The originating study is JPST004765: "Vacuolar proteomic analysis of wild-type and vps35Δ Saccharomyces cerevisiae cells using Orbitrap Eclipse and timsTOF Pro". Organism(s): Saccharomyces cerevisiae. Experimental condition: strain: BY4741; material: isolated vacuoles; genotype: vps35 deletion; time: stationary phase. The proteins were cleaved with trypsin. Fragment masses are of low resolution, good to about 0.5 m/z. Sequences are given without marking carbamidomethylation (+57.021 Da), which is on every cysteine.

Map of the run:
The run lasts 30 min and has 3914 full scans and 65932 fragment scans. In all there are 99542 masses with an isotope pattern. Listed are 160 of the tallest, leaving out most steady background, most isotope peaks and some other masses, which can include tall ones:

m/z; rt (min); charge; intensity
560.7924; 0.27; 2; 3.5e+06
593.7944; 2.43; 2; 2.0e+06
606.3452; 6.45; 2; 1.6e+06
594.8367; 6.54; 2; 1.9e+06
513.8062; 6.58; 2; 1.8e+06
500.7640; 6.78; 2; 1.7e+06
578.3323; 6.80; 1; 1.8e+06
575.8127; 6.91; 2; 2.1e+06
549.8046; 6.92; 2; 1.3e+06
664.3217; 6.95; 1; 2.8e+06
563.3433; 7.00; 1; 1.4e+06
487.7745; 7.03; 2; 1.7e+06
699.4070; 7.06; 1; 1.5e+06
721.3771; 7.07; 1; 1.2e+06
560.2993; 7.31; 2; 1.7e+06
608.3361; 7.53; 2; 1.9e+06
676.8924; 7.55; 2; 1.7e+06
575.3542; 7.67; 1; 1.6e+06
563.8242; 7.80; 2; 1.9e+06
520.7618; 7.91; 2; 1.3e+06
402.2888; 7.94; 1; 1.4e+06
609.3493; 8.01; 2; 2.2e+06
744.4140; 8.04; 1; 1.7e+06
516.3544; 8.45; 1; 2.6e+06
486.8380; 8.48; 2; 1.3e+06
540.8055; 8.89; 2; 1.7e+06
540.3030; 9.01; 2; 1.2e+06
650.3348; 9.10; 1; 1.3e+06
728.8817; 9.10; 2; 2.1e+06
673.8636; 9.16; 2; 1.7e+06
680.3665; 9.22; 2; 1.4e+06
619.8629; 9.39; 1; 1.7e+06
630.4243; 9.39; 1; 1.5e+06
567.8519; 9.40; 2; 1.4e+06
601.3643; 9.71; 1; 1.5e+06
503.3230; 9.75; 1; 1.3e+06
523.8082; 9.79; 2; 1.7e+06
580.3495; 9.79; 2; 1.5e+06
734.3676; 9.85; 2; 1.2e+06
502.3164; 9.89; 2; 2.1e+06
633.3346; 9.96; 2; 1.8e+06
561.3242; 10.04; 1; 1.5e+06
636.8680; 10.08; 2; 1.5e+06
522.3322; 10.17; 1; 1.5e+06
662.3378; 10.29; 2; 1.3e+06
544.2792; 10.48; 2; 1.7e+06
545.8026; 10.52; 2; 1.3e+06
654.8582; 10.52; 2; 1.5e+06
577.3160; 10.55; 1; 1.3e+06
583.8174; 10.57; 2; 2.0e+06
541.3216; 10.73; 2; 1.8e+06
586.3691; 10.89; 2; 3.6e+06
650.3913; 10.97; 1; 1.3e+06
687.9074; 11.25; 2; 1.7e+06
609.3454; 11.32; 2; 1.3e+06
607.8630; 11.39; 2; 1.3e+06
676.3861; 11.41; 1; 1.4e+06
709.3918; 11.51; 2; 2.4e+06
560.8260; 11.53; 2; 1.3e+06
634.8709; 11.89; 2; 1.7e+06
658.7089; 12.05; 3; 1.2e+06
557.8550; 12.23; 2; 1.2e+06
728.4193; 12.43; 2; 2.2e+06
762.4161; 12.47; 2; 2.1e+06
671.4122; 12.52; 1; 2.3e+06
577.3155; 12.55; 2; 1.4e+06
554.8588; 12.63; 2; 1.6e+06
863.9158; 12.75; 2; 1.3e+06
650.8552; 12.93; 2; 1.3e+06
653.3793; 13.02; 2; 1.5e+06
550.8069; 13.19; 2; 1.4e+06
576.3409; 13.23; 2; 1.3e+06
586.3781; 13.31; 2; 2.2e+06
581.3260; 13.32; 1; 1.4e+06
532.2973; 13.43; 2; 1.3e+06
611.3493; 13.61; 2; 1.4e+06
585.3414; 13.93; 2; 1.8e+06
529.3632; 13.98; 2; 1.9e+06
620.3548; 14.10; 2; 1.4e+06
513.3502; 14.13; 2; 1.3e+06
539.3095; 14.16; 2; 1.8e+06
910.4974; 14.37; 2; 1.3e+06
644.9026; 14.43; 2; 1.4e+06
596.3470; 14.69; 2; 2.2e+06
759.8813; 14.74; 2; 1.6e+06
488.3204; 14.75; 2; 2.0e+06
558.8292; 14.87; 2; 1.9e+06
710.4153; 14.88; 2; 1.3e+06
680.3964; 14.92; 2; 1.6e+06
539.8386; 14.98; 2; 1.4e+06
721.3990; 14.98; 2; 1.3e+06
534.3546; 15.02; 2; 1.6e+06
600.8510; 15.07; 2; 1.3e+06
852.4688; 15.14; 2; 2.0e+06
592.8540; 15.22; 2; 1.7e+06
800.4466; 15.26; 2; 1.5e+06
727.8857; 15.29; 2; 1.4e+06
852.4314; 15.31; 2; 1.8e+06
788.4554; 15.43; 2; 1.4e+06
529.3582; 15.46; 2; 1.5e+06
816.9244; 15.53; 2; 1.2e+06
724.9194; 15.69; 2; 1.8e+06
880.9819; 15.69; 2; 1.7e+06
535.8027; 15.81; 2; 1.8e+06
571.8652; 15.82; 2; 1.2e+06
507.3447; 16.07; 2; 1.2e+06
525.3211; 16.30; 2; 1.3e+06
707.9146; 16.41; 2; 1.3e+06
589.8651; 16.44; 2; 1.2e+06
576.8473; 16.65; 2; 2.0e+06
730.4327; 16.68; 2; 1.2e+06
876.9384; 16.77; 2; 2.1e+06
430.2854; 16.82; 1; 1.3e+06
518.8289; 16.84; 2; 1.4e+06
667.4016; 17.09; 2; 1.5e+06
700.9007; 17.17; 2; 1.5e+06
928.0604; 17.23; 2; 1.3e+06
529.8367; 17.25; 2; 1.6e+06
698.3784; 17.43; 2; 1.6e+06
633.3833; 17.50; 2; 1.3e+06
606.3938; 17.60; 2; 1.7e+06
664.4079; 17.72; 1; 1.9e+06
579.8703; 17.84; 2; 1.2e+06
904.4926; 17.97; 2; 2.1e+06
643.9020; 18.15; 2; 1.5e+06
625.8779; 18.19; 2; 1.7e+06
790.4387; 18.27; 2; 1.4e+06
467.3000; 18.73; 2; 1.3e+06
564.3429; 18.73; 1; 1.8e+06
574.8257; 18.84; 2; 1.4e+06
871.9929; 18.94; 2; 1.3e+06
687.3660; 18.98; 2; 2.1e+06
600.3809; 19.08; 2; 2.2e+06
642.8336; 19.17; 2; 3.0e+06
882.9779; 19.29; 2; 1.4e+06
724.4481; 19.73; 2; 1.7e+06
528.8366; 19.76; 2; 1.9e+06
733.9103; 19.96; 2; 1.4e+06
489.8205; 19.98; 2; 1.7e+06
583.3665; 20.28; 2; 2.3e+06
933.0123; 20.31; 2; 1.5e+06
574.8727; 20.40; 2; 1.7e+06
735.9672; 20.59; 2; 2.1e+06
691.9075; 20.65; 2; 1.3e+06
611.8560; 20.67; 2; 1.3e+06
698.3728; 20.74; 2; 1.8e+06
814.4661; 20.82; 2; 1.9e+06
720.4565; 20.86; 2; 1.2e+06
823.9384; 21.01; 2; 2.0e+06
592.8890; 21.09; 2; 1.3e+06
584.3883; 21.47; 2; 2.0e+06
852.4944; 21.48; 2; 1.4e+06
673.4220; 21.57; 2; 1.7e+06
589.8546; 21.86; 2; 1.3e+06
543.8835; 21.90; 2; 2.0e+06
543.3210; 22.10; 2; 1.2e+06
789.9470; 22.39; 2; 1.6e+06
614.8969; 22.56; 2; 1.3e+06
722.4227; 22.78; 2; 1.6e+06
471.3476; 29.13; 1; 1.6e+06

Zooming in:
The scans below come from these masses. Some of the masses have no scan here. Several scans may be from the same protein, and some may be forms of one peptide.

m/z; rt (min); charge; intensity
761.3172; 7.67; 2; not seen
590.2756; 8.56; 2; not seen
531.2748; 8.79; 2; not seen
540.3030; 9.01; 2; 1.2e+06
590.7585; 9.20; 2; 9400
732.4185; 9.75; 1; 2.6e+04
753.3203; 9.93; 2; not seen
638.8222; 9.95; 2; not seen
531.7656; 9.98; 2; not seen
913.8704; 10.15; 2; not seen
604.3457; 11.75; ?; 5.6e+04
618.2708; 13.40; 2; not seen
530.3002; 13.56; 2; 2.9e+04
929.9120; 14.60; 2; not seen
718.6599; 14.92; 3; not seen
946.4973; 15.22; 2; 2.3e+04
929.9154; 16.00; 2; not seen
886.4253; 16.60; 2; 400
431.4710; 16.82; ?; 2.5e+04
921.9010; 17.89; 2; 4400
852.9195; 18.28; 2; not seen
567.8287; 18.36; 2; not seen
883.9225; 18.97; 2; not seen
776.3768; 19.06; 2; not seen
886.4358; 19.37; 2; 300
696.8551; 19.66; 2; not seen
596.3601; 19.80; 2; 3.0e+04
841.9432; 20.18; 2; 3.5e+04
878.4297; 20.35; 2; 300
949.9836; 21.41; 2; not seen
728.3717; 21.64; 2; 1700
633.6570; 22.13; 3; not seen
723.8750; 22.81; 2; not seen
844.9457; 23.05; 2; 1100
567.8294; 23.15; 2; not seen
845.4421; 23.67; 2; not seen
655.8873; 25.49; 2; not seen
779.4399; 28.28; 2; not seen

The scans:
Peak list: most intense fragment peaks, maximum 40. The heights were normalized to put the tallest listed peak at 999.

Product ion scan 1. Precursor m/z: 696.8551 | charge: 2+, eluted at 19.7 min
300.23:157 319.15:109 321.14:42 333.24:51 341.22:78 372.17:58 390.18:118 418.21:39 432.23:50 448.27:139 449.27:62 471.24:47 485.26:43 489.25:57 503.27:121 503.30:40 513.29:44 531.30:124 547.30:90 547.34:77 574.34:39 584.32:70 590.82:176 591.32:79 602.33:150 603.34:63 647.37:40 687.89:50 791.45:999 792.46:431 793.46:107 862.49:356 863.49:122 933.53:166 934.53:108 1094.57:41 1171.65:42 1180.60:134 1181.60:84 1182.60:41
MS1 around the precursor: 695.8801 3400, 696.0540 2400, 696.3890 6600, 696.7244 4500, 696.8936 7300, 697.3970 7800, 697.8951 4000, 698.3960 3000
Interpretation: VLSCAAPFVWSR [very strong, 99%]
Protein: Calcium channel YVC1 (YVC1, Q12324)
Fragment assignments: 448.27 -> y3+, 547.30 -> y4+, 791.45 -> y6+, 862.49 -> y7+, 933.53 -> y8+, 1180.60 -> y10+, 590.82 -> y10++, 647.37 -> y11++, 300.23 -> b3+, 531.30 -> b5+, 602.33 -> b6+, 513.29 -> b5-H2O+, 584.32 -> b6-H2O+, 432.23 -> a4+, 503.27 -> a5+, 574.34 -> a6+, 687.89 -> parent-H2O++, 603.34 -> b6+ isotope, 792.46 -> y6+ isotope, 863.49 -> y7+ isotope, 934.53 -> y8+ isotope, 1181.60 -> y10+ isotope

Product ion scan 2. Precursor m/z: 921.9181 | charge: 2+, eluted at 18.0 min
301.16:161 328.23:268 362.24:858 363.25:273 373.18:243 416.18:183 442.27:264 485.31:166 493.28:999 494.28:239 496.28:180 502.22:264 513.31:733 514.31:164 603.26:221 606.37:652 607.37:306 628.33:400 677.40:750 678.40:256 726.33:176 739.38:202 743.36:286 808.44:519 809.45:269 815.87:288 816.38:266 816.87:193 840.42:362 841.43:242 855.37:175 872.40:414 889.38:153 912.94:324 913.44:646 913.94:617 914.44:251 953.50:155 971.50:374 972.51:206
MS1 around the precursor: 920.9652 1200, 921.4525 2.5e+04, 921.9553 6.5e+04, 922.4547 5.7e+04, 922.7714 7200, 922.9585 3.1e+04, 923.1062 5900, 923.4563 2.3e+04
Interpretation: VIDNADDEYMALMSQK [very strong, 99%]
Protein: Calcium channel YVC1 (YVC1, Q12324)
Fragment assignments: 362.24 -> y3+, 493.28 -> y4+, 606.37 -> y5+, 677.40 -> y6+, 808.44 -> y7+, 971.50 -> y8+, 815.87 -> y14++, 328.23 -> b3+, 442.27 -> b4+, 513.31 -> b5+, 628.33 -> b6+, 743.36 -> b7+, 872.40 -> b8+, 953.50 -> y8-H2O+, 496.28 -> b5-NH3+, 726.33 -> b7-NH3+, 855.37 -> b8-NH3+, 485.31 -> a5+, 912.94 -> parent-H2O++, 363.25 -> y3+ isotope, 494.28 -> y4+ isotope, 514.31 -> b5+ isotope, 607.37 -> y5+ isotope, 678.40 -> y6+ isotope, 809.45 -> y7+ isotope, 972.51 -> y8+ isotope

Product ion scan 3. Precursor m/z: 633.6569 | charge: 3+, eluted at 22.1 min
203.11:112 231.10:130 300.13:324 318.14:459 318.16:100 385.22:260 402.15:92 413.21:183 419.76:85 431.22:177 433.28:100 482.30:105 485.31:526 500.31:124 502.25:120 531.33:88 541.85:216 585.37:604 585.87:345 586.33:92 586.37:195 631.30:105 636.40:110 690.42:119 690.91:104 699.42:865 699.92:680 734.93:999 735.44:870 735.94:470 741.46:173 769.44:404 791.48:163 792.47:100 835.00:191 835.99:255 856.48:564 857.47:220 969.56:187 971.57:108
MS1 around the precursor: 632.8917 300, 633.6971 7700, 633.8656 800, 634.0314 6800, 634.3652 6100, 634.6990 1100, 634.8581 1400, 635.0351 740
Interpretation: DDSLAEVSLISHFNPVR [very strong, 99%]
Protein: Calcium channel YVC1 (YVC1, Q12324)
Fragment assignments: 485.31 -> y4+, 769.44 -> y6+, 856.48 -> y7+, 969.56 -> y8+, 541.85 -> y9++, 585.37 -> y10++, 699.42 -> y12++, 734.93 -> y13++, 791.48 -> y14++, 835.00 -> y15++, 231.10 -> b2+, 318.14 -> b3+, 431.22 -> b4+, 502.25 -> b5+, 631.30 -> b6+, 690.42 -> y12-H2O++, 300.13 -> b3-H2O+, 413.21 -> b4-H2O+, 203.11 -> a2+, 857.47 -> y7+ isotope

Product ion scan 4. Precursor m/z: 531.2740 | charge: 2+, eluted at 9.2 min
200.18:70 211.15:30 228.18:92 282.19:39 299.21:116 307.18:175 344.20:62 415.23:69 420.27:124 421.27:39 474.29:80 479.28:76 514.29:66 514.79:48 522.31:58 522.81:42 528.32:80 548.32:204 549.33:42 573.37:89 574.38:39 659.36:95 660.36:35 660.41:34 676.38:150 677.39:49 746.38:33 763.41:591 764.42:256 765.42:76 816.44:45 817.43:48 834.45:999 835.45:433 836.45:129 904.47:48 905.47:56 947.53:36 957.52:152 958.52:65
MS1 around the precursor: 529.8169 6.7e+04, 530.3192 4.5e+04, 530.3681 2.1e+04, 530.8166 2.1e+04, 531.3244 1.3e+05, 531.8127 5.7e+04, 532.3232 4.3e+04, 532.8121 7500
Interpretation: NLASQQLCK [very strong, 99%]
Protein: Calcium channel YVC1 (YVC1, Q12324)
Fragment assignments: 307.18 -> y2+, 420.27 -> y3+, 548.32 -> y4+, 676.38 -> y5+, 763.41 -> y6+, 834.45 -> y7+, 947.53 -> y8+, 474.29 -> y8++, 228.18 -> b2+, 299.21 -> b3+, 514.29 -> b5+, 659.36 -> y5-NH3+, 746.38 -> y6-NH3+, 816.44 -> y7-H2O+, 817.43 -> y7-NH3+, 211.15 -> b2-NH3+, 282.19 -> b3-NH3+, 200.18 -> a2+, 522.31 -> parent-H2O++, 421.27 -> y3+ isotope, 549.33 -> y4+ isotope, 660.36 -> y5-NH3+ isotope, 677.39 -> y5+ isotope, 764.42 -> y6+ isotope, 835.45 -> y7+ isotope

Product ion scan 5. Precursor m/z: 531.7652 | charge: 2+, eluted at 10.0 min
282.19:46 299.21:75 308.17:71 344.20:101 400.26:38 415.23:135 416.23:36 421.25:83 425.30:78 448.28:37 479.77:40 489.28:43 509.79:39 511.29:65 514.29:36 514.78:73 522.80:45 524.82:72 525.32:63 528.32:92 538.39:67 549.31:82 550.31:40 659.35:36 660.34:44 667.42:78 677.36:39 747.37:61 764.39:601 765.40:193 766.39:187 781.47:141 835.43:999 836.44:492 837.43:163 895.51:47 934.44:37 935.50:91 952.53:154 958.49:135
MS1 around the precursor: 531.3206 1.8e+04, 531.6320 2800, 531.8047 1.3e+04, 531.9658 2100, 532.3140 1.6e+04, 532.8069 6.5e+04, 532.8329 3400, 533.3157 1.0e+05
Interpretation: NLASQQ[Deamidated]LCK [moderate, 70%] or none of these [very weak, 30%]
Protein: Calcium channel YVC1 (YVC1, Q12324), if the peptide is right
Fragment assignments: 549.31 -> y4+, 677.36 -> y5+, 764.39 -> y6+, 835.43 -> y7+, 299.21 -> b3+, 514.29 -> b5+, 659.35 -> y5-H2O+, 660.34 -> y5-NH3+, 747.37 -> y6-NH3+, 282.19 -> b3-NH3+, 522.80 -> parent-H2O++, 550.31 -> y4+ isotope, 765.40 -> y6+ isotope, 836.44 -> y7+ isotope

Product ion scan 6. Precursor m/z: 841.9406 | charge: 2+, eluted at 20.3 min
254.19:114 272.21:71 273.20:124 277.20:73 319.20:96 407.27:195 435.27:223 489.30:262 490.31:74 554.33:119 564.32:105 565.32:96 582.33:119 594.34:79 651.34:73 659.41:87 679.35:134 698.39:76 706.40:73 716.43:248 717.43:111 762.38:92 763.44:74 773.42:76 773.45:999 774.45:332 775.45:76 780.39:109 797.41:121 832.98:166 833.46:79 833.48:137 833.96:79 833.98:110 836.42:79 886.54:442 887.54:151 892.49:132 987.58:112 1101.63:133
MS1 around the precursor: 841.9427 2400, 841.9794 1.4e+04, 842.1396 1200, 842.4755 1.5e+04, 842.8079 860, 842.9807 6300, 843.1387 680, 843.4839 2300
Interpretation: GTIYFNTIGGGIGIGDK [very strong, 99%]
Protein: Restriction of telomere capping protein 5 (RTC5, Q12108)
Fragment assignments: 319.20 -> y3+, 489.30 -> y5+, 659.41 -> y7+, 716.43 -> y8+, 773.45 -> y9+, 886.54 -> y10+, 987.58 -> y11+, 1101.63 -> y12+, 706.40 -> y14++, 272.21 -> b3+, 435.27 -> b4+, 582.33 -> b5+, 797.41 -> b7+, 698.39 -> y8-H2O+, 254.19 -> b3-H2O+, 564.32 -> b5-H2O+, 679.35 -> b6-NH3+, 780.39 -> b7-NH3+, 892.49 -> b8-H2O+, 407.27 -> a4+, 554.33 -> a5+, 832.98 -> parent-H2O++, 490.31 -> y5+ isotope, 717.43 -> y8+ isotope, 774.45 -> y9+ isotope, 887.54 -> y10+ isotope

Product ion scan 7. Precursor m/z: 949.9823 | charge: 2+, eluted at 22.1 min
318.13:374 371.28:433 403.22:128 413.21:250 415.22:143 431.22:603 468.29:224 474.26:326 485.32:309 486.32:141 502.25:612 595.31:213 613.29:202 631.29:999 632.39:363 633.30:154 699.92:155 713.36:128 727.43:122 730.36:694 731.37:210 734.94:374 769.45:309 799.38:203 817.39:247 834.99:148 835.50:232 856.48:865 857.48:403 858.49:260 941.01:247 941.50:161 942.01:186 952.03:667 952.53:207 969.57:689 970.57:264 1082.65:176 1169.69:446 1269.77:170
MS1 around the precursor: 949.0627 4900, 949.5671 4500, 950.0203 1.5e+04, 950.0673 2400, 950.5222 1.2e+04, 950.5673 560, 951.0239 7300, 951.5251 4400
The same neutral mass as scan 3, at another charge and at about the same time. Recurring here: that scan's b5+, b6+, y4+, y6+, y7+, y8+, y13++ and y15++.
Interpretation: DDSLAEVSLISHFNPVR [very strong, 99%]
Protein: Calcium channel YVC1 (YVC1, Q12324)
Fragment assignments: 371.28 -> y3+, 485.32 -> y4+, 632.39 -> y5+, 769.45 -> y6+, 856.48 -> y7+, 969.57 -> y8+, 1082.65 -> y9+, 1169.69 -> y10+, 734.94 -> y13++, 834.99 -> y15++, 318.13 -> b3+, 431.22 -> b4+, 502.25 -> b5+, 631.29 -> b6+, 730.36 -> b7+, 817.39 -> b8+, 468.29 -> y4-NH3+, 952.53 -> y8-NH3+, 413.21 -> b4-H2O+, 613.29 -> b6-H2O+, 713.36 -> b7-NH3+, 799.38 -> b8-H2O+, 403.22 -> a4+, 474.26 -> a5+, 941.01 -> parent-H2O++, 633.30 -> y5+ isotope, 731.37 -> b7+ isotope, 857.48 -> y7+ isotope, 970.57 -> y8+ isotope

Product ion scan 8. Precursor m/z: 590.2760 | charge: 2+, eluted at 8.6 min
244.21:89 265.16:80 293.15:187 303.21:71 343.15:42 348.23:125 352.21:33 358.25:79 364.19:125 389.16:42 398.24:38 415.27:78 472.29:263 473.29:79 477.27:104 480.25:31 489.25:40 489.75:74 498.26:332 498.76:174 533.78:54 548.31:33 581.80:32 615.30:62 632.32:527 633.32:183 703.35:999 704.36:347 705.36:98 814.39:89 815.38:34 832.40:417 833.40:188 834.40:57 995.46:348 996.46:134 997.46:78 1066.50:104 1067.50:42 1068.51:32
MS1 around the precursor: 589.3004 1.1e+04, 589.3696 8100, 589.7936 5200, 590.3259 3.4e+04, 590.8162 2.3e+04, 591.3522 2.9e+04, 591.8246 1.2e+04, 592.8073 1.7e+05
Interpretation: LAYEACGGNPK [very strong, 99%]
Protein: Calcium channel YVC1 (YVC1, Q12324)
Fragment assignments: 244.21 -> y2+, 358.25 -> y3+, 415.27 -> y4+, 472.29 -> y5+, 632.32 -> y6+, 703.35 -> y7+, 352.21 -> y7++, 832.40 -> y8+, 995.46 -> y9+, 498.26 -> y9++, 1066.50 -> y10+, 533.78 -> y10++, 348.23 -> b3+, 477.27 -> b4+, 548.31 -> b5+, 398.24 -> y4-NH3+, 615.30 -> y6-NH3+, 814.39 -> y8-H2O+, 489.25 -> y9-H2O++, 473.29 -> y5+ isotope, 633.32 -> y6+ isotope, 704.36 -> y7+ isotope, 833.40 -> y8+ isotope, 996.46 -> y9+ isotope, 1067.50 -> y10+ isotope

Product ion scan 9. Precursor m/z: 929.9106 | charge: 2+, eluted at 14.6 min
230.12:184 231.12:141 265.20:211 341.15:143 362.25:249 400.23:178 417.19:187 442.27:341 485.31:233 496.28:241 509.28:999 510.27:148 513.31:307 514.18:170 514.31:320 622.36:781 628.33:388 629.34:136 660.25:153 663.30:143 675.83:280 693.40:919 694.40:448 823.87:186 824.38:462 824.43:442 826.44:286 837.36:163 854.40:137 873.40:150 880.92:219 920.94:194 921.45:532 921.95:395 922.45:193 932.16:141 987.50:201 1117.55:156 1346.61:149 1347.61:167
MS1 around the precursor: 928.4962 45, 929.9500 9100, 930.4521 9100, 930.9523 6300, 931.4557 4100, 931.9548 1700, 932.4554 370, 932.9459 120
Relative to scan 2, this peptide measures about 15.99 Da heavier. The peaks in common include scan 2's b4+, b5+, b6+ and y3+. Moved by the same mass: scan 2's y4+ to 509.28, y5+ to 622.36, y6+ to 693.40, y7+ to 824.38, y8+ to 987.50.
Interpretation: VIDNADDEYMALM[Oxidation]SQK [very strong, 99%]
Protein: Calcium channel YVC1 (YVC1, Q12324)
Fragment assignments: 362.25 -> y3+, 509.28 -> y4+, 622.36 -> y5+, 693.40 -> y6+, 824.38 -> y7+, 987.50 -> y8+, 1346.61 -> y11+, 823.87 -> y14++, 442.27 -> b4+, 513.31 -> b5+, 628.33 -> b6+, 496.28 -> b5-NH3+, 854.40 -> b8-H2O+, 485.31 -> a5+, 920.94 -> parent-H2O++, 510.27 -> y4+ isotope, 629.34 -> b6+ isotope, 694.40 -> y6+ isotope

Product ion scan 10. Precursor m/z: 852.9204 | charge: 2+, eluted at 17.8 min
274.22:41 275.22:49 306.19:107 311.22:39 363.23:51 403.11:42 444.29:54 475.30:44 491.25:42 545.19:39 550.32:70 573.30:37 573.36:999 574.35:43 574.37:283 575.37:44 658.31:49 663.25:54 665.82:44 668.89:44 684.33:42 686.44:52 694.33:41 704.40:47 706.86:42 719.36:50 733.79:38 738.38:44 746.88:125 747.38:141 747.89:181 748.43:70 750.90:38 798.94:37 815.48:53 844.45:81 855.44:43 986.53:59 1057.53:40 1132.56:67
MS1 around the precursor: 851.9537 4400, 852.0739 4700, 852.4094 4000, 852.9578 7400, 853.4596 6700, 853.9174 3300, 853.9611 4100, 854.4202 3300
Interpretation: VIFDDEGNEIPLESK [very strong, 99%]
Protein: Ribosomal RNA-processing protein 14 (RRP14, P36080)
Fragment assignments: 363.23 -> y3+, 573.36 -> y5+, 686.44 -> y6+, 815.48 -> y7+, 986.53 -> y9+, 746.88 -> y13++, 475.30 -> b4+, 719.36 -> b6+, 1132.56 -> b10+, 574.35 -> y5+ isotope

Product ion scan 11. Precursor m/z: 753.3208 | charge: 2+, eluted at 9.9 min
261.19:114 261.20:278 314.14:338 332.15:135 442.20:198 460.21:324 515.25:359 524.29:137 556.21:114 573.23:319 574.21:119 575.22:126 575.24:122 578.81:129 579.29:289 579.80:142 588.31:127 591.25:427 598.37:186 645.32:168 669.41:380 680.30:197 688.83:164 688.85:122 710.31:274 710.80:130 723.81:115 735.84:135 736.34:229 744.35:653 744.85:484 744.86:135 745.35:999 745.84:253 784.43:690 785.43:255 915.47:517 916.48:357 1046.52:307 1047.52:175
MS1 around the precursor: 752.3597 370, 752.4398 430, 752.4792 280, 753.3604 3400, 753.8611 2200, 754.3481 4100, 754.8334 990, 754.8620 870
Interpretation: ESDQMMDASHLNK [very strong, 99%]
Protein: Restriction of telomere capping protein 5 (RTC5, Q12108)
Fragment assignments: 261.20 -> y2+, 598.37 -> y5+, 669.41 -> y6+, 784.43 -> y7+, 915.47 -> y8+, 1046.52 -> y9+, 645.32 -> y11++, 688.83 -> y12++, 332.15 -> b3+, 460.21 -> b4+, 591.25 -> b5+, 578.81 -> y10-H2O++, 314.14 -> b3-H2O+, 442.20 -> b4-H2O+, 573.23 -> b5-H2O+, 744.35 -> parent-H2O++, 785.43 -> y7+ isotope, 916.48 -> y8+ isotope, 1047.52 -> y9+ isotope

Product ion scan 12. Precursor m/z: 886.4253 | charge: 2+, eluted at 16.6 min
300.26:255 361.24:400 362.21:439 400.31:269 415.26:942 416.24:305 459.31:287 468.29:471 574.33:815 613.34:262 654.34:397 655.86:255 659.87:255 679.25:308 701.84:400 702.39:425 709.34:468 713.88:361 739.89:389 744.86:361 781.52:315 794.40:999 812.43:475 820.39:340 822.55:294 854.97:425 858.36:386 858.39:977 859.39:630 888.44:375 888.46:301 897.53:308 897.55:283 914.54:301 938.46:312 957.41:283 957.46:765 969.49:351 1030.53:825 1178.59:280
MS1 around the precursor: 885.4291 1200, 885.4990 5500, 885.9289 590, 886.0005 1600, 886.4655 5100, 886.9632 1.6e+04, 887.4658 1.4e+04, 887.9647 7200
Interpretation: ALLEM[Oxidation]AGLVGQHQGGGSM [strong, 90%]
Protein: Restriction of telomere capping protein 5 (RTC5, Q12108)
Fragment assignments: 858.39 -> y9+, 957.46 -> y10+, 794.40 -> y16++, 574.33 -> b5+, 702.39 -> b7+, 914.54 -> b9+, 897.55 -> b9-NH3+, 859.39 -> y9+ isotope

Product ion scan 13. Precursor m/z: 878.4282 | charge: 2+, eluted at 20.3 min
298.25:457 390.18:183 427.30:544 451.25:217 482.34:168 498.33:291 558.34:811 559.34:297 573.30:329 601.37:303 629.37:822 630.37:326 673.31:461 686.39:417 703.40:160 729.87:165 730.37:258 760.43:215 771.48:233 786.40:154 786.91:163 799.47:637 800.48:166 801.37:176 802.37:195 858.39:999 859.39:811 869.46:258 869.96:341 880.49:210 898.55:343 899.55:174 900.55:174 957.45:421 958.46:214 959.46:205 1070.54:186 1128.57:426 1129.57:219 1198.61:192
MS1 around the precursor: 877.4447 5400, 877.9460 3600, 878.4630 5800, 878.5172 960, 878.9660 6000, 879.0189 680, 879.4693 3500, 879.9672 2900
Compared with scan 12, the neutral mass is about 15.99 Da lighter. The peaks in common include scan 12's y9+ and y10+. Shifted by that mass, divided by the ion's charge: that scan's b5+ to 558.34, b7+ to 686.39, b9+ to 898.55, y16++ to 786.40.
Interpretation: ALLEMAGLVGQHQGGGSM [very strong, 99%]
Protein: Restriction of telomere capping protein 5 (RTC5, Q12108)
Fragment assignments: 673.31 -> y7+, 801.37 -> y8+, 858.39 -> y9+, 957.45 -> y10+, 1070.54 -> y11+, 1198.61 -> y13+, 729.87 -> y15++, 786.40 -> y16++, 298.25 -> b3+, 427.30 -> b4+, 558.34 -> b5+, 629.37 -> b6+, 686.39 -> b7+, 799.47 -> b8+, 898.55 -> b9+, 703.40 -> b14++, 760.43 -> b16++, 390.18 -> y5-H2O+, 880.49 -> b9-H2O+, 601.37 -> a6+, 771.48 -> a8+, 869.46 -> parent-H2O++, 559.34 -> b5+ isotope, 630.37 -> b6+ isotope, 800.48 -> b8+ isotope, 899.55 -> b9+ isotope, 958.46 -> y10+ isotope

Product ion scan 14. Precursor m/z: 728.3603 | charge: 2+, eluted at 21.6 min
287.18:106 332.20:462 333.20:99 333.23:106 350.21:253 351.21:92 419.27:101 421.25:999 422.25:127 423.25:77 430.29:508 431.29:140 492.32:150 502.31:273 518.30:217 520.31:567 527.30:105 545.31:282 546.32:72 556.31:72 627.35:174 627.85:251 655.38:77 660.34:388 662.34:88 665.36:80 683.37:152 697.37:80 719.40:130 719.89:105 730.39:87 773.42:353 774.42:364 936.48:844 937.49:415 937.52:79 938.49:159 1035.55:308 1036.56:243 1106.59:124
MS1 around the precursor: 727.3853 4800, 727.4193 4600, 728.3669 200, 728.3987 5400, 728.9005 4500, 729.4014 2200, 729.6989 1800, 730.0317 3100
Interpretation: TTFAVYIDDPWK [very strong, 99%]
Protein: Restriction of telomere capping protein 5 (RTC5, Q12108)
Fragment assignments: 333.23 -> y2+, 430.29 -> y3+, 545.31 -> y4+, 660.34 -> y5+, 773.42 -> y6+, 936.48 -> y7+, 1035.55 -> y8+, 518.30 -> y8++, 1106.59 -> y9+, 627.35 -> y10++, 350.21 -> b3+, 421.25 -> b4+, 520.31 -> b5+, 683.37 -> b6+, 527.30 -> y4-H2O+, 332.20 -> b3-H2O+, 502.31 -> b5-H2O+, 665.36 -> b6-H2O+, 492.32 -> a5+, 655.38 -> a6+, 719.40 -> parent-H2O++, 422.25 -> b4+ isotope, 431.29 -> y3+ isotope, 546.32 -> y4+ isotope, 937.49 -> y7+ isotope, 1036.56 -> y8+ isotope

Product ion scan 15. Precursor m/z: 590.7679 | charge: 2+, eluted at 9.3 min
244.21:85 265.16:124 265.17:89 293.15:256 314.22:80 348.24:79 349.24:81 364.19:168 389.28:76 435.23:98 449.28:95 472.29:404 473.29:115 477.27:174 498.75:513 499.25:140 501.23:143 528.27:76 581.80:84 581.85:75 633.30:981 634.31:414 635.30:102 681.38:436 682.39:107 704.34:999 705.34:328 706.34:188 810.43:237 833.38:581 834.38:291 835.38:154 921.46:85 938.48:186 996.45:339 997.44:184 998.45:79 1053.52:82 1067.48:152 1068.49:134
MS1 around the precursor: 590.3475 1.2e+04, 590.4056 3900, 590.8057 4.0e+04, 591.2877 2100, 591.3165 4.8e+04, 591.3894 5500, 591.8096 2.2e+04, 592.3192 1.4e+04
Relative to scan 8, the neutral mass is about 0.98 Da heavier. The peaks in common include scan 8's b3+, b4+, y2+ and y9++.
Interpretation: LAYEACGGN[Deamidated]PK [strong, 90%]
Protein: Calcium channel YVC1 (YVC1, Q12324)
Fragment assignments: 244.21 -> y2+, 473.29 -> y5+, 633.30 -> y6+, 704.34 -> y7+, 833.38 -> y8+, 996.45 -> y9+, 498.75 -> y9++, 1067.48 -> y10+, 348.24 -> b3+, 477.27 -> b4+, 449.28 -> a4+, 581.80 -> parent-H2O++, 634.31 -> y6+ isotope, 705.34 -> y7+ isotope, 834.38 -> y8+ isotope, 997.44 -> y9+ isotope

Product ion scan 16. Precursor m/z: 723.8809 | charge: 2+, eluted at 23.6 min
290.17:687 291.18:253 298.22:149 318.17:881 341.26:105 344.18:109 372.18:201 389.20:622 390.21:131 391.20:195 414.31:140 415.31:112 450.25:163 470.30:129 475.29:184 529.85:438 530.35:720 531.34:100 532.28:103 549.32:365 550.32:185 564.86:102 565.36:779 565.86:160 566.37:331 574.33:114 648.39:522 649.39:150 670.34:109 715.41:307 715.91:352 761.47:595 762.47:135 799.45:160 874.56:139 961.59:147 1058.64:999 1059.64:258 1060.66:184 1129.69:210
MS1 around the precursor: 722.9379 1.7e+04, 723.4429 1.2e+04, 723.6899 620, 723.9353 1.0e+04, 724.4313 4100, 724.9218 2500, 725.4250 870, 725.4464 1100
Interpretation: WMAPSILVVSGMR [very strong, 99%]
Protein: Restriction of telomere capping protein 5 (RTC5, Q12108)
Fragment assignments: 450.25 -> y4+, 549.32 -> y5+, 648.39 -> y6+, 761.47 -> y7+, 874.56 -> y8+, 961.59 -> y9+, 1058.64 -> y10+, 529.85 -> y10++, 1129.69 -> y11+, 565.36 -> y11++, 318.17 -> b2+, 389.20 -> b3+, 799.45 -> b7+, 532.28 -> y5-NH3+, 290.17 -> a2+, 372.18 -> b3-NH3+ or y7-H2O++, 390.21 -> b3+ isotope, 649.39 -> y6+ isotope, 762.47 -> y7+ isotope, 1059.64 -> y10+ isotope

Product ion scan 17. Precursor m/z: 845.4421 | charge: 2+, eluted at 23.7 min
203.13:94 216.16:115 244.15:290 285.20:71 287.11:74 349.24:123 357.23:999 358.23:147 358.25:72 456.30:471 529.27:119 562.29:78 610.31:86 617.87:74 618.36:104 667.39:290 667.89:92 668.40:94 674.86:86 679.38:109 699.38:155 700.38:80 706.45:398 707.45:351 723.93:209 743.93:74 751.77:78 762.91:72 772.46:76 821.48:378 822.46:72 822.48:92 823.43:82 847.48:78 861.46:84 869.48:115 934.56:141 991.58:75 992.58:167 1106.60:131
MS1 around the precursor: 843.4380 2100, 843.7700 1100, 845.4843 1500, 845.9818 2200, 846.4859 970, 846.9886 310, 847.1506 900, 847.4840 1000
Interpretation: GWIVQN[Deamidated]GLDPTTFIK [very strong, 98%]
Protein: Calcium channel YVC1 (YVC1, Q12324)
Fragment assignments: 706.45 -> y6+, 821.48 -> y7+, 934.56 -> y8+, 991.58 -> y9+, 1106.60 -> y10+, 617.87 -> y11++, 667.39 -> y12++, 723.93 -> y13++, 244.15 -> b2+, 357.23 -> b3+, 456.30 -> b4+, 699.38 -> b6+, 869.48 -> b8+, 216.16 -> a2+, 358.23 -> b3+ isotope, 700.38 -> b6+ isotope, 822.46 -> y7+ isotope

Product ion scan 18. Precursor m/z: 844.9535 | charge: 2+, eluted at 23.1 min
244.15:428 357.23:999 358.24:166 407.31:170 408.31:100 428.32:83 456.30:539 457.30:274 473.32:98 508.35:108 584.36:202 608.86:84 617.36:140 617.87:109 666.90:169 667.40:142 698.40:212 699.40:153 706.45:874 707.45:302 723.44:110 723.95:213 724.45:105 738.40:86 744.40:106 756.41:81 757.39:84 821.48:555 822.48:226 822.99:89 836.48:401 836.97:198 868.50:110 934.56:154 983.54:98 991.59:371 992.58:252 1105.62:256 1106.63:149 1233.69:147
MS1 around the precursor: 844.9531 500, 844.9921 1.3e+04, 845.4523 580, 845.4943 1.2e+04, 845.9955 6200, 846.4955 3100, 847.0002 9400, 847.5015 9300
Against scan 17, the neutral mass is about 0.98 Da lighter. Recurring here: that scan's b3+, b4+, y6+, y7+, y8+, y9+, y12++ and y13++.
Interpretation: GWIVQNGLDPTTFIK [very strong, 99%]
Protein: Calcium channel YVC1 (YVC1, Q12324)
Fragment assignments: 407.31 -> y3+, 508.35 -> y4+, 706.45 -> y6+, 821.48 -> y7+, 934.56 -> y8+, 991.59 -> y9+, 1105.62 -> y10+, 1233.69 -> y11+, 617.36 -> y11++, 666.90 -> y12++, 723.44 -> y13++, 244.15 -> b2+, 357.23 -> b3+, 456.30 -> b4+, 584.36 -> b5+, 698.40 -> b6+, 868.50 -> b8+, 983.54 -> b9+, 738.40 -> b7-NH3+, 428.32 -> a4+, 358.24 -> b3+ isotope, 707.45 -> y6+ isotope, 822.48 -> y7+ isotope, 992.58 -> y9+ isotope, 1106.63 -> y10+ isotope

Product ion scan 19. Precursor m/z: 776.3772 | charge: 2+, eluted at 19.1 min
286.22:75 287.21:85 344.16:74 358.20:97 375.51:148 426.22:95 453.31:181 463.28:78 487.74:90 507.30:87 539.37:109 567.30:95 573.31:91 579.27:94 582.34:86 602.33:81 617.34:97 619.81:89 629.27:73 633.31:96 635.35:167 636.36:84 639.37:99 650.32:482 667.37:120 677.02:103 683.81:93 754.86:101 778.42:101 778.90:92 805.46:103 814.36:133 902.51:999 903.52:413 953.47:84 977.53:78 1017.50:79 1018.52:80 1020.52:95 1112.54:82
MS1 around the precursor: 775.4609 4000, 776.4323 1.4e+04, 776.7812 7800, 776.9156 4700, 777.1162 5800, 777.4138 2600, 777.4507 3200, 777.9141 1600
Interpretation: GYGGSLDPGLLSMER [strong, 85%] or none of these [very weak, 15%]
Protein: Restriction of telomere capping protein 5 (RTC5, Q12108)
Fragment assignments: 635.35 -> y5+, 805.46 -> y7+, 902.51 -> y8+, 1017.50 -> y9+, 650.32 -> b7+, 286.22 -> y2-H2O+, 287.21 -> y2-NH3+, 617.34 -> y5-H2O+, 1112.54 -> y10-H2O+, 507.30 -> a6+, 636.36 -> y5+ isotope, 903.52 -> y8+ isotope

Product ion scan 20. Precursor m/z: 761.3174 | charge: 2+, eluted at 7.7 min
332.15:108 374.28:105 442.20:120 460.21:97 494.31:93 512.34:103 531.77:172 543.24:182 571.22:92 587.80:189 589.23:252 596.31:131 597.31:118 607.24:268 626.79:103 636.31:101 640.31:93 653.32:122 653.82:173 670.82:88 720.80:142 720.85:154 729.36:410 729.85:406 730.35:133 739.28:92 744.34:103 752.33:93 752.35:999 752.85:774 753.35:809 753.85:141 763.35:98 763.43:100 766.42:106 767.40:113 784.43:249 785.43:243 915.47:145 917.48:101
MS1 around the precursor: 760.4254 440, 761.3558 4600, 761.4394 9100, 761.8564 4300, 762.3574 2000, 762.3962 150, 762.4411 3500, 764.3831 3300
Relative to scan 11, the neutral mass is about 15.99 Da heavier. Recurring here: scan 11's b3+, b4+, y7+ and y8+. Shifted by that mass, divided by the ion's charge: scan 11's b5+ to 607.24, y11++ to 653.32.
Interpretation: ESDQM[Oxidation]MDASHLNK [very strong, 98%]
Protein: Restriction of telomere capping protein 5 (RTC5, Q12108)
Fragment assignments: 374.28 -> y3+, 784.43 -> y7+, 915.47 -> y8+, 531.77 -> y9++, 653.32 -> y11++, 332.15 -> b3+, 460.21 -> b4+, 607.24 -> b5+, 494.31 -> y4-NH3+, 766.42 -> y7-H2O+, 767.40 -> y7-NH3+, 442.20 -> b4-H2O+, 589.23 -> b5-H2O+, 752.35 -> parent-H2O++

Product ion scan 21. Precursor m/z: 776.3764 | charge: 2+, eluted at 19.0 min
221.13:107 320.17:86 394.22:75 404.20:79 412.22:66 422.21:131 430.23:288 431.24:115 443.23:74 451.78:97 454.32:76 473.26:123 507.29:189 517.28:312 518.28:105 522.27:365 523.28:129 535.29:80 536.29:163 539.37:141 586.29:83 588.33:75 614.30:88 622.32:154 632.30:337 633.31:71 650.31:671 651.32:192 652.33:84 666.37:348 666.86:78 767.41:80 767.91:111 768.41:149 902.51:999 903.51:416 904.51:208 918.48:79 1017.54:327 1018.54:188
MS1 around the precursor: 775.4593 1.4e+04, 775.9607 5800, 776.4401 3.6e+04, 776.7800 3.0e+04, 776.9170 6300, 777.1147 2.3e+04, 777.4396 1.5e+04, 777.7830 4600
Same precursor as scan 19 and at about the same time. Shared peaks include that scan's b7+, y8+ and y9+.
Interpretation: GYGGSLDPGLLSMER [strong, 90%]
Protein: Restriction of telomere capping protein 5 (RTC5, Q12108)
Fragment assignments: 522.27 -> y4+, 902.51 -> y8+, 451.78 -> y8++, 1017.54 -> y9+, 666.37 -> y13++, 221.13 -> b2+, 422.21 -> b5+, 535.29 -> b6+, 650.31 -> b7+, 404.20 -> b5-H2O+, 517.28 -> b6-H2O+, 632.30 -> b7-H2O+, 394.22 -> a5+, 507.29 -> a6+, 622.32 -> a7+, 767.41 -> parent-H2O++, 518.28 -> b6-H2O+ isotope, 523.28 -> y4+ isotope, 651.32 -> b7+ isotope, 903.51 -> y8+ isotope, 1018.54 -> y9+ isotope

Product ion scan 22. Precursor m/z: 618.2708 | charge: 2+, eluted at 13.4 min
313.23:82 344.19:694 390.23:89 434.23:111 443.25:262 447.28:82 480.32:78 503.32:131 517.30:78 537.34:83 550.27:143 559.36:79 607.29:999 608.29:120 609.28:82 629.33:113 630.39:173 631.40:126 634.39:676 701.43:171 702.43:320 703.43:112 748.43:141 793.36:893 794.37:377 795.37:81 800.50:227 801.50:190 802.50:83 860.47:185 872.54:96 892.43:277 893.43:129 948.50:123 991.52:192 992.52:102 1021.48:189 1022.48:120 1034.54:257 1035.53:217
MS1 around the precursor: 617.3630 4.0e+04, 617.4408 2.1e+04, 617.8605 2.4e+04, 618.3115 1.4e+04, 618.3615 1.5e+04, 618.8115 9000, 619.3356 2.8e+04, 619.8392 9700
Interpretation: DVEVWGCGGEK [very strong, 99%]
Protein: Restriction of telomere capping protein 5 (RTC5, Q12108)
Fragment assignments: 390.23 -> y4+, 550.27 -> y5+, 607.29 -> y6+, 793.36 -> y7+, 892.43 -> y8+, 1021.48 -> y9+, 344.19 -> b3+, 443.25 -> b4+, 629.33 -> b5+, 608.29 -> y6+ isotope, 794.37 -> y7+ isotope, 893.43 -> y8+ isotope, 1022.48 -> y9+ isotope

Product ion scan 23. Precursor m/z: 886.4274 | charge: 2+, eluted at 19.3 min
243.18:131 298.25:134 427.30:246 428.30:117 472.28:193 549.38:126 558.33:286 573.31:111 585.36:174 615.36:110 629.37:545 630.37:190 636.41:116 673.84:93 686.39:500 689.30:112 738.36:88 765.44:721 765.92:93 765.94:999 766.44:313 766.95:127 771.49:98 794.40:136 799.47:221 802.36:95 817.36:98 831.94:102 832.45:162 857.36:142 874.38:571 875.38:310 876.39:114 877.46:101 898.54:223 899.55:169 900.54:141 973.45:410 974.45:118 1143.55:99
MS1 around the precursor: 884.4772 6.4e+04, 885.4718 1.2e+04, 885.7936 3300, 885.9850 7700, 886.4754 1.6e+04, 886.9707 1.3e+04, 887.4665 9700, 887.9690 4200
Compared with scan 13, this peptide measures about 16.00 Da heavier. Shared peaks include scan 13's b3+, b4+, b5+, b6+, b7+, b8+ and b9+. Moved by the same mass, divided by the ion's charge: that scan's y7+ to 689.30, y8+ to 817.36, y9+ to 874.38, y10+ to 973.45, y16++ to 794.40.
Interpretation: ALLEMAGLVGQHQGGGSM[Oxidation] [very strong, 99%]
Protein: Restriction of telomere capping protein 5 (RTC5, Q12108)
Fragment assignments: 689.30 -> y7+, 817.36 -> y8+, 874.38 -> y9+, 973.45 -> y10+, 1143.55 -> y12+, 794.40 -> y16++, 298.25 -> b3+, 427.30 -> b4+, 558.33 -> b5+, 629.37 -> b6+, 686.39 -> b7+, 799.47 -> b8+, 898.54 -> b9+, 857.36 -> y9-NH3+, 771.49 -> a8+, 630.37 -> b6+ isotope, 875.38 -> y9+ isotope, 974.45 -> y10+ isotope

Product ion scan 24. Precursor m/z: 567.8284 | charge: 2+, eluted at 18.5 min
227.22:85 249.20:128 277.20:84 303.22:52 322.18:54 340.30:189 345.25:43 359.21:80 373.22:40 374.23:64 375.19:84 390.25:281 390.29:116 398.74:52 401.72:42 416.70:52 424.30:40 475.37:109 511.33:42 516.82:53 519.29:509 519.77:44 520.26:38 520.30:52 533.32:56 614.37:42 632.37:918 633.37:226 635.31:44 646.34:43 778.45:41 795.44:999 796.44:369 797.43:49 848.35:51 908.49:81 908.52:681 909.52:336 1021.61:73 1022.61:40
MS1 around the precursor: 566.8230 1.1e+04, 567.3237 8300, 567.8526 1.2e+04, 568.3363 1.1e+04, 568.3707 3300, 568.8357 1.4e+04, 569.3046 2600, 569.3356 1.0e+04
Interpretation: LLLYLESQR [very strong, 99%]
Protein: Calcium channel YVC1 (YVC1, Q12324)
Fragment assignments: 303.22 -> y2+, 390.25 -> y3+, 519.29 -> y4+, 632.37 -> y5+, 795.44 -> y6+, 908.52 -> y7+, 1021.61 -> y8+, 511.33 -> y8++, 227.22 -> b2+, 340.30 -> b3+, 373.22 -> y3-NH3+, 614.37 -> y5-H2O+, 778.45 -> y6-NH3+, 322.18 -> b3-H2O+, 475.37 -> a4+, 633.37 -> y5+ isotope, 796.44 -> y6+ isotope, 909.52 -> y7+ isotope, 1022.61 -> y8+ isotope

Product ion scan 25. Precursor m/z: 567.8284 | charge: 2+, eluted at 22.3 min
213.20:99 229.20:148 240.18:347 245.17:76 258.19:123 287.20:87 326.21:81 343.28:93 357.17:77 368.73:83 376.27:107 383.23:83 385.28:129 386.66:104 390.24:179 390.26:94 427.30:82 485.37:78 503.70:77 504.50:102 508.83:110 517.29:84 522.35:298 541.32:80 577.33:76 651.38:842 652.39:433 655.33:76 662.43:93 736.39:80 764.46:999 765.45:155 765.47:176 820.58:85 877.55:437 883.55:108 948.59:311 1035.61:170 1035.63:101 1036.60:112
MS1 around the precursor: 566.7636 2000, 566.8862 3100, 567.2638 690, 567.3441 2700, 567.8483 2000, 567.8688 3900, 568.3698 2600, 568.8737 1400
Interpretation: VSAILEFISR [very strong, 99%]
Protein: Histone deacetylase complex subunit CTI6 (CTI6, Q08923)
Fragment assignments: 522.35 -> y4+, 651.38 -> y5+, 326.21 -> y5++, 764.46 -> y6+, 877.55 -> y7+, 948.59 -> y8+, 1035.61 -> y9+, 258.19 -> b3+, 245.17 -> y2-NH3+, 357.17 -> y3-H2O+, 240.18 -> b3-H2O+, 343.28 -> a4+, 652.39 -> y5+ isotope, 765.45 -> y6+ isotope

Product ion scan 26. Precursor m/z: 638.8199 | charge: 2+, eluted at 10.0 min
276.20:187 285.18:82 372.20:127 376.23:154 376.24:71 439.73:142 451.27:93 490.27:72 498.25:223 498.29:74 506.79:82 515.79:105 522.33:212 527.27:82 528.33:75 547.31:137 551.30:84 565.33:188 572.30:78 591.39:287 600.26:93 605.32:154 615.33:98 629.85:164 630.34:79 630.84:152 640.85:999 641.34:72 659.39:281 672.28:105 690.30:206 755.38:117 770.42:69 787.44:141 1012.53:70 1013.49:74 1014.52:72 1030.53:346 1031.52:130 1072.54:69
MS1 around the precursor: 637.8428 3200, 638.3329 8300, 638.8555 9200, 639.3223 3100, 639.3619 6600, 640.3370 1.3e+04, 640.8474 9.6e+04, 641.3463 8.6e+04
Interpretation: FVENQHFVEK [very strong, 99%]
Protein: Histone deacetylase complex subunit CTI6 (CTI6, Q08923)
Fragment assignments: 276.20 -> y2+, 522.33 -> y4+, 659.39 -> y5+, 787.44 -> y6+, 451.27 -> y7++, 1030.53 -> y8+, 515.79 -> y8++, 565.33 -> y9++, 376.23 -> b3+, 490.27 -> b4+, 755.38 -> b6+, 641.34 -> y5-H2O+, 770.42 -> y6-NH3+, 1012.53 -> y8-H2O+, 1013.49 -> y8-NH3+, 506.79 -> y8-H2O++, 600.26 -> b5-H2O+, 629.85 -> parent-H2O++, 1031.52 -> y8+ isotope

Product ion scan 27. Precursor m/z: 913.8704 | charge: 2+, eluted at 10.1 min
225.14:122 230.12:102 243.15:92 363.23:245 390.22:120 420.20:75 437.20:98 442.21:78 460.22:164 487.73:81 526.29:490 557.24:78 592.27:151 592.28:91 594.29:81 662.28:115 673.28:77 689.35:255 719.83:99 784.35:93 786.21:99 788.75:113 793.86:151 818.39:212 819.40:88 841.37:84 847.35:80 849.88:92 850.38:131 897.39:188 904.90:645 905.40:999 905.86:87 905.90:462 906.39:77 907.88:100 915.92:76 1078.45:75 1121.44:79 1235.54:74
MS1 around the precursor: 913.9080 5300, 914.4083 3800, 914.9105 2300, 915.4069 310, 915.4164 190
Interpretation: QNFSDSNSEEYYESK [very strong, 99%]
Protein: Protein ASG7 (ASG7, P46993)
Fragment assignments: 363.23 -> y3+, 526.29 -> y4+, 689.35 -> y5+, 818.39 -> y6+, 1235.54 -> y10+, 849.88 -> y14++, 243.15 -> b2+, 390.22 -> b3+, 592.27 -> b5+, 225.14 -> b2-H2O+, 460.22 -> b4-NH3+, 662.28 -> b6-NH3+, 1121.44 -> b10-NH3+, 904.90 -> parent-H2O++, 819.40 -> y6+ isotope

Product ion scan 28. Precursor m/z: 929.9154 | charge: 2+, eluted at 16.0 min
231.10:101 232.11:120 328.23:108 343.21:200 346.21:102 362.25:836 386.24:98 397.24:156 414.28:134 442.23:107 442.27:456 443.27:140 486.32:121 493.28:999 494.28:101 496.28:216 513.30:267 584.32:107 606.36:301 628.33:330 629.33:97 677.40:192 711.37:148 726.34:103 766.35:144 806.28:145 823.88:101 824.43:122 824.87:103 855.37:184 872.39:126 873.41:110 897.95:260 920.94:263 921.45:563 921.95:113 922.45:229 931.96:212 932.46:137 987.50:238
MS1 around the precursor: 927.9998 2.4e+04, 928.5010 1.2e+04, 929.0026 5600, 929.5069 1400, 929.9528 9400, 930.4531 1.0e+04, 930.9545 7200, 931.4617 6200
Same precursor as scan 9. A modification may sit on another residue here, which would move the fragments between the two sites. Shared peaks include that scan's b4+, b5+, b6+, y3+, y7+, y8+ and y14++.
Interpretation: VIDNADDEYM[Oxidation]ALMSQK [very strong, 99%]
Protein: Calcium channel YVC1 (YVC1, Q12324)
Fragment assignments: 362.25 -> y3+, 493.28 -> y4+, 606.36 -> y5+, 677.40 -> y6+, 824.43 -> y7+, 987.50 -> y8+, 766.35 -> y13++, 823.88 -> y14++, 328.23 -> b3+, 442.27 -> b4+, 513.30 -> b5+, 628.33 -> b6+, 872.39 -> b8+, 496.28 -> b5-NH3+, 726.34 -> b7-NH3+, 855.37 -> b8-NH3+, 414.28 -> a4+, 920.94 -> parent-H2O++, 443.27 -> b4+ isotope, 629.33 -> b6+ isotope

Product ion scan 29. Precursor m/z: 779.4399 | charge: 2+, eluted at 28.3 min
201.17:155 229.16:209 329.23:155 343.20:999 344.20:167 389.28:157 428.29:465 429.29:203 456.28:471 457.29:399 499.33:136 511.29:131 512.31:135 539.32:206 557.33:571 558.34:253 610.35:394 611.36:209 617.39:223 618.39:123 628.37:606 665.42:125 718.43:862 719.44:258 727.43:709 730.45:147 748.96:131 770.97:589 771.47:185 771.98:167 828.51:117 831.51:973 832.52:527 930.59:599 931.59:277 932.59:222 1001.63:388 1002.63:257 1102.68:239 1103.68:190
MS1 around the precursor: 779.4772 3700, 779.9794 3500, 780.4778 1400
Interpretation: VENLTAVITDLLEK [very strong, 99%]
Protein: Calcium channel YVC1 (YVC1, Q12324)
Fragment assignments: 389.28 -> y3+, 617.39 -> y5+, 718.43 -> y6+, 831.51 -> y7+, 930.59 -> y8+, 1001.63 -> y9+, 1102.68 -> y10+, 665.42 -> y12++, 229.16 -> b2+, 343.20 -> b3+, 456.28 -> b4+, 557.33 -> b5+, 628.37 -> b6+, 727.43 -> b7+, 539.32 -> b5-H2O+, 610.35 -> b6-H2O+, 201.17 -> a2+, 428.29 -> a4+, 558.34 -> b5+ isotope, 719.44 -> y6+ isotope, 832.52 -> y7+ isotope, 931.59 -> y8+ isotope, 1002.63 -> y9+ isotope, 1103.68 -> y10+ isotope

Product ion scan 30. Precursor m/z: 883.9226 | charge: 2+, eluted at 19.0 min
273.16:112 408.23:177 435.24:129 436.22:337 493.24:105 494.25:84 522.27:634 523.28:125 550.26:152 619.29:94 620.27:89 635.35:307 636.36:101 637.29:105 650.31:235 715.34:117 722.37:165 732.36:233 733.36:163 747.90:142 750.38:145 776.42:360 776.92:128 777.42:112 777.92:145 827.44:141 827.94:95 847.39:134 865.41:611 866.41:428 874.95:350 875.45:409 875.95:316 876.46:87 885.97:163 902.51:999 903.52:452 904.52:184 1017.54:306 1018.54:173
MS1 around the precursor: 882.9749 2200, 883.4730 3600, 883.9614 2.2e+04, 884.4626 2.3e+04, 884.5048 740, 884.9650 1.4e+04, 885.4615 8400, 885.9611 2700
Against scan 19, the neutral mass is about 215.09 Da heavier. The peaks in common include that scan's y5+, y8+ and y9+. Moved by the same mass: that scan's b7+ to 865.41 (b9+ here).
Interpretation: NTGYGGSLDPGLLSMER [very strong, 99%]
Protein: Restriction of telomere capping protein 5 (RTC5, Q12108)
Fragment assignments: 435.24 -> y3+, 522.27 -> y4+, 635.35 -> y5+, 902.51 -> y8+, 1017.54 -> y9+, 747.90 -> y14++, 776.42 -> y15++, 273.16 -> b3+, 436.22 -> b4+, 493.24 -> b5+, 550.26 -> b6+, 637.29 -> b7+, 750.38 -> b8+, 865.41 -> b9+, 619.29 -> b7-H2O+, 732.36 -> b8-H2O+, 847.39 -> b9-H2O+, 408.23 -> a4+, 722.37 -> a8+, 874.95 -> parent-H2O++, 523.28 -> y4+ isotope, 636.36 -> y5+ isotope, 866.41 -> b9+ isotope, 903.52 -> y8+ isotope, 1018.54 -> y9+ isotope

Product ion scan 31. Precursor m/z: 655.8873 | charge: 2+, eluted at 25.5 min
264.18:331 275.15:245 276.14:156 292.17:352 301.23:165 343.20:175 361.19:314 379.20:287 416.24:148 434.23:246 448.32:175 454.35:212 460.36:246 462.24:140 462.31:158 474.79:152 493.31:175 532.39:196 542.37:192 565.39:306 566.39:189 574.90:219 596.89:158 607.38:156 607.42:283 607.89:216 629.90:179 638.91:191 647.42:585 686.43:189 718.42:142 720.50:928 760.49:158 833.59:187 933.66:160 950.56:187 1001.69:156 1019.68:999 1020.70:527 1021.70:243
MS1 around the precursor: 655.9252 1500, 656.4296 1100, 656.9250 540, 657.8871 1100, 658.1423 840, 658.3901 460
Interpretation: YQSVIIFSLLK [very strong, 99%]
Protein: Calcium channel YVC1 (YVC1, Q12324)
Fragment assignments: 460.36 -> y4+, 607.42 -> y5+, 720.50 -> y6+, 833.59 -> y7+, 1019.68 -> y9+, 292.17 -> b2+, 379.20 -> b3+, 1001.69 -> y9-H2O+, 565.39 -> y10-H2O++, 275.15 -> b2-NH3+, 361.19 -> b3-H2O+, 686.43 -> b6-H2O+, 264.18 -> a2+, 1020.70 -> y9+ isotope

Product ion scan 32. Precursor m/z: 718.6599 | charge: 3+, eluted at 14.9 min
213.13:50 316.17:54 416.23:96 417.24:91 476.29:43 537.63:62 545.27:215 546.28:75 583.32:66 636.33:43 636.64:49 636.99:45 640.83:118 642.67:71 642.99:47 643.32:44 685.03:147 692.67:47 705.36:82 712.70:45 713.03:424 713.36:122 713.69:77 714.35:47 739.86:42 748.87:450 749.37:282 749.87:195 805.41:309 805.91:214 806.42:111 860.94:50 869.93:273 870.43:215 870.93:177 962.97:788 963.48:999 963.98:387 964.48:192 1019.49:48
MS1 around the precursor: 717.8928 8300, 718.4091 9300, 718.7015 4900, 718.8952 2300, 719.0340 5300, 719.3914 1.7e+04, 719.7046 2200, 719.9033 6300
Interpretation: TQWELSEDQSDREEFVR [strong, 90%]
Protein: Histone deacetylase complex subunit CTI6 (CTI6, Q08923)
Fragment assignments: 583.32 -> y9++, 640.83 -> y10++, 705.36 -> y11++, 748.87 -> y12++, 805.41 -> y13++, 869.93 -> y14++, 962.97 -> y15++, 685.03 -> y16+++, 416.23 -> b3+, 545.27 -> b4+, 1019.49 -> y8-H2O+, 739.86 -> y12-H2O++, 860.94 -> y14-H2O++, 213.13 -> b2-NH3+, 713.03 -> parent-H2O+++, 546.28 -> b4+ isotope

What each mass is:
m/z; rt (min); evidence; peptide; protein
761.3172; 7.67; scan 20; ESDQM[Oxidation]MDASHLNK; RTC5
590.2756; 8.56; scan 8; LAYEACGGNPK; YVC1
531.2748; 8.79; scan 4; NLASQQLCK; YVC1
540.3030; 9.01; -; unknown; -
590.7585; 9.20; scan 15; LAYEACGGN[Deamidated]PK; YVC1
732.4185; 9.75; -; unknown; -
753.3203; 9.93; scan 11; ESDQMMDASHLNK; RTC5
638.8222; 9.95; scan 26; FVENQHFVEK; CTI6
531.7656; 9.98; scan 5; NLASQQ[Deamidated]LCK (uncertain); YVC1, if the peptide is right
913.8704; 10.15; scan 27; QNFSDSNSEEYYESK; ASG7
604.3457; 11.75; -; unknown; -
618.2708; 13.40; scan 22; DVEVWGCGGEK; RTC5
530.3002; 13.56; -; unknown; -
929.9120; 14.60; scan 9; VIDNADDEYMALM[Oxidation]SQK; YVC1
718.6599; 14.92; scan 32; TQWELSEDQSDREEFVR; CTI6
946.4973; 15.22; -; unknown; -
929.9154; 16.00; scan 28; VIDNADDEYM[Oxidation]ALMSQK; YVC1
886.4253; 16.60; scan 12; ALLEM[Oxidation]AGLVGQHQGGGSM; RTC5
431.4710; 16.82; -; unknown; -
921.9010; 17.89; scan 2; VIDNADDEYMALMSQK; YVC1
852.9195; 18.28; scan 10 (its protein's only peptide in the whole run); VIFDDEGNEIPLESK; RRP14 (rests on one peptide)
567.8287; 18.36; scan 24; LLLYLESQR; YVC1
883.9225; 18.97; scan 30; NTGYGGSLDPGLLSMER; RTC5
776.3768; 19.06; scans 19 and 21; GYGGSLDPGLLSMER; RTC5
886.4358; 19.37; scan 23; ALLEMAGLVGQHQGGGSM[Oxidation]; RTC5
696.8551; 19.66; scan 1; VLSCAAPFVWSR; YVC1
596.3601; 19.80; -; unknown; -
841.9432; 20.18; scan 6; GTIYFNTIGGGIGIGDK; RTC5
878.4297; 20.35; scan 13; ALLEMAGLVGQHQGGGSM; RTC5
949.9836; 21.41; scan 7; DDSLAEVSLISHFNPVR; YVC1
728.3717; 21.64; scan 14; TTFAVYIDDPWK; RTC5
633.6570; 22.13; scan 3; DDSLAEVSLISHFNPVR; YVC1
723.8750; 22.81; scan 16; WMAPSILVVSGMR; RTC5
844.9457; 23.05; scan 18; GWIVQNGLDPTTFIK; YVC1
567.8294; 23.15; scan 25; VSAILEFISR; CTI6
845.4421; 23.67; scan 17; GWIVQN[Deamidated]GLDPTTFIK; YVC1
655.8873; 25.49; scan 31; YQSVIIFSLLK; YVC1
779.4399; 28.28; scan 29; VENLTAVITDLLEK; YVC1

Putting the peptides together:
- Scans 1, 2, 3, 4, 7, 8, 9, 15, 17, 18, 24, 28, 29 and 31: 9 peptides of Calcium channel YVC1 (YVC1, Q12324). These scans cover residues 74-84, 92-102, 125-133, 198-229, 340-360, 465-480 and 654-667 of its 675 residues. Scan 5 may belong here too.
- Scans 6, 11, 12, 13, 14, 16, 19, 20, 21, 22, 23 and 30: 8 peptides of Restriction of telomere capping protein 5 (RTC5, Q12108). These scans cover residues 335-347, 374-386, 389-400, 430-446, 477-493, 508-518 and 550-567 of its 567 residues.
- Scans 25, 26 and 32: 3 peptides of Histone deacetylase complex subunit CTI6 (CTI6, Q08923). These scans cover residues 433-469 of its 506 residues.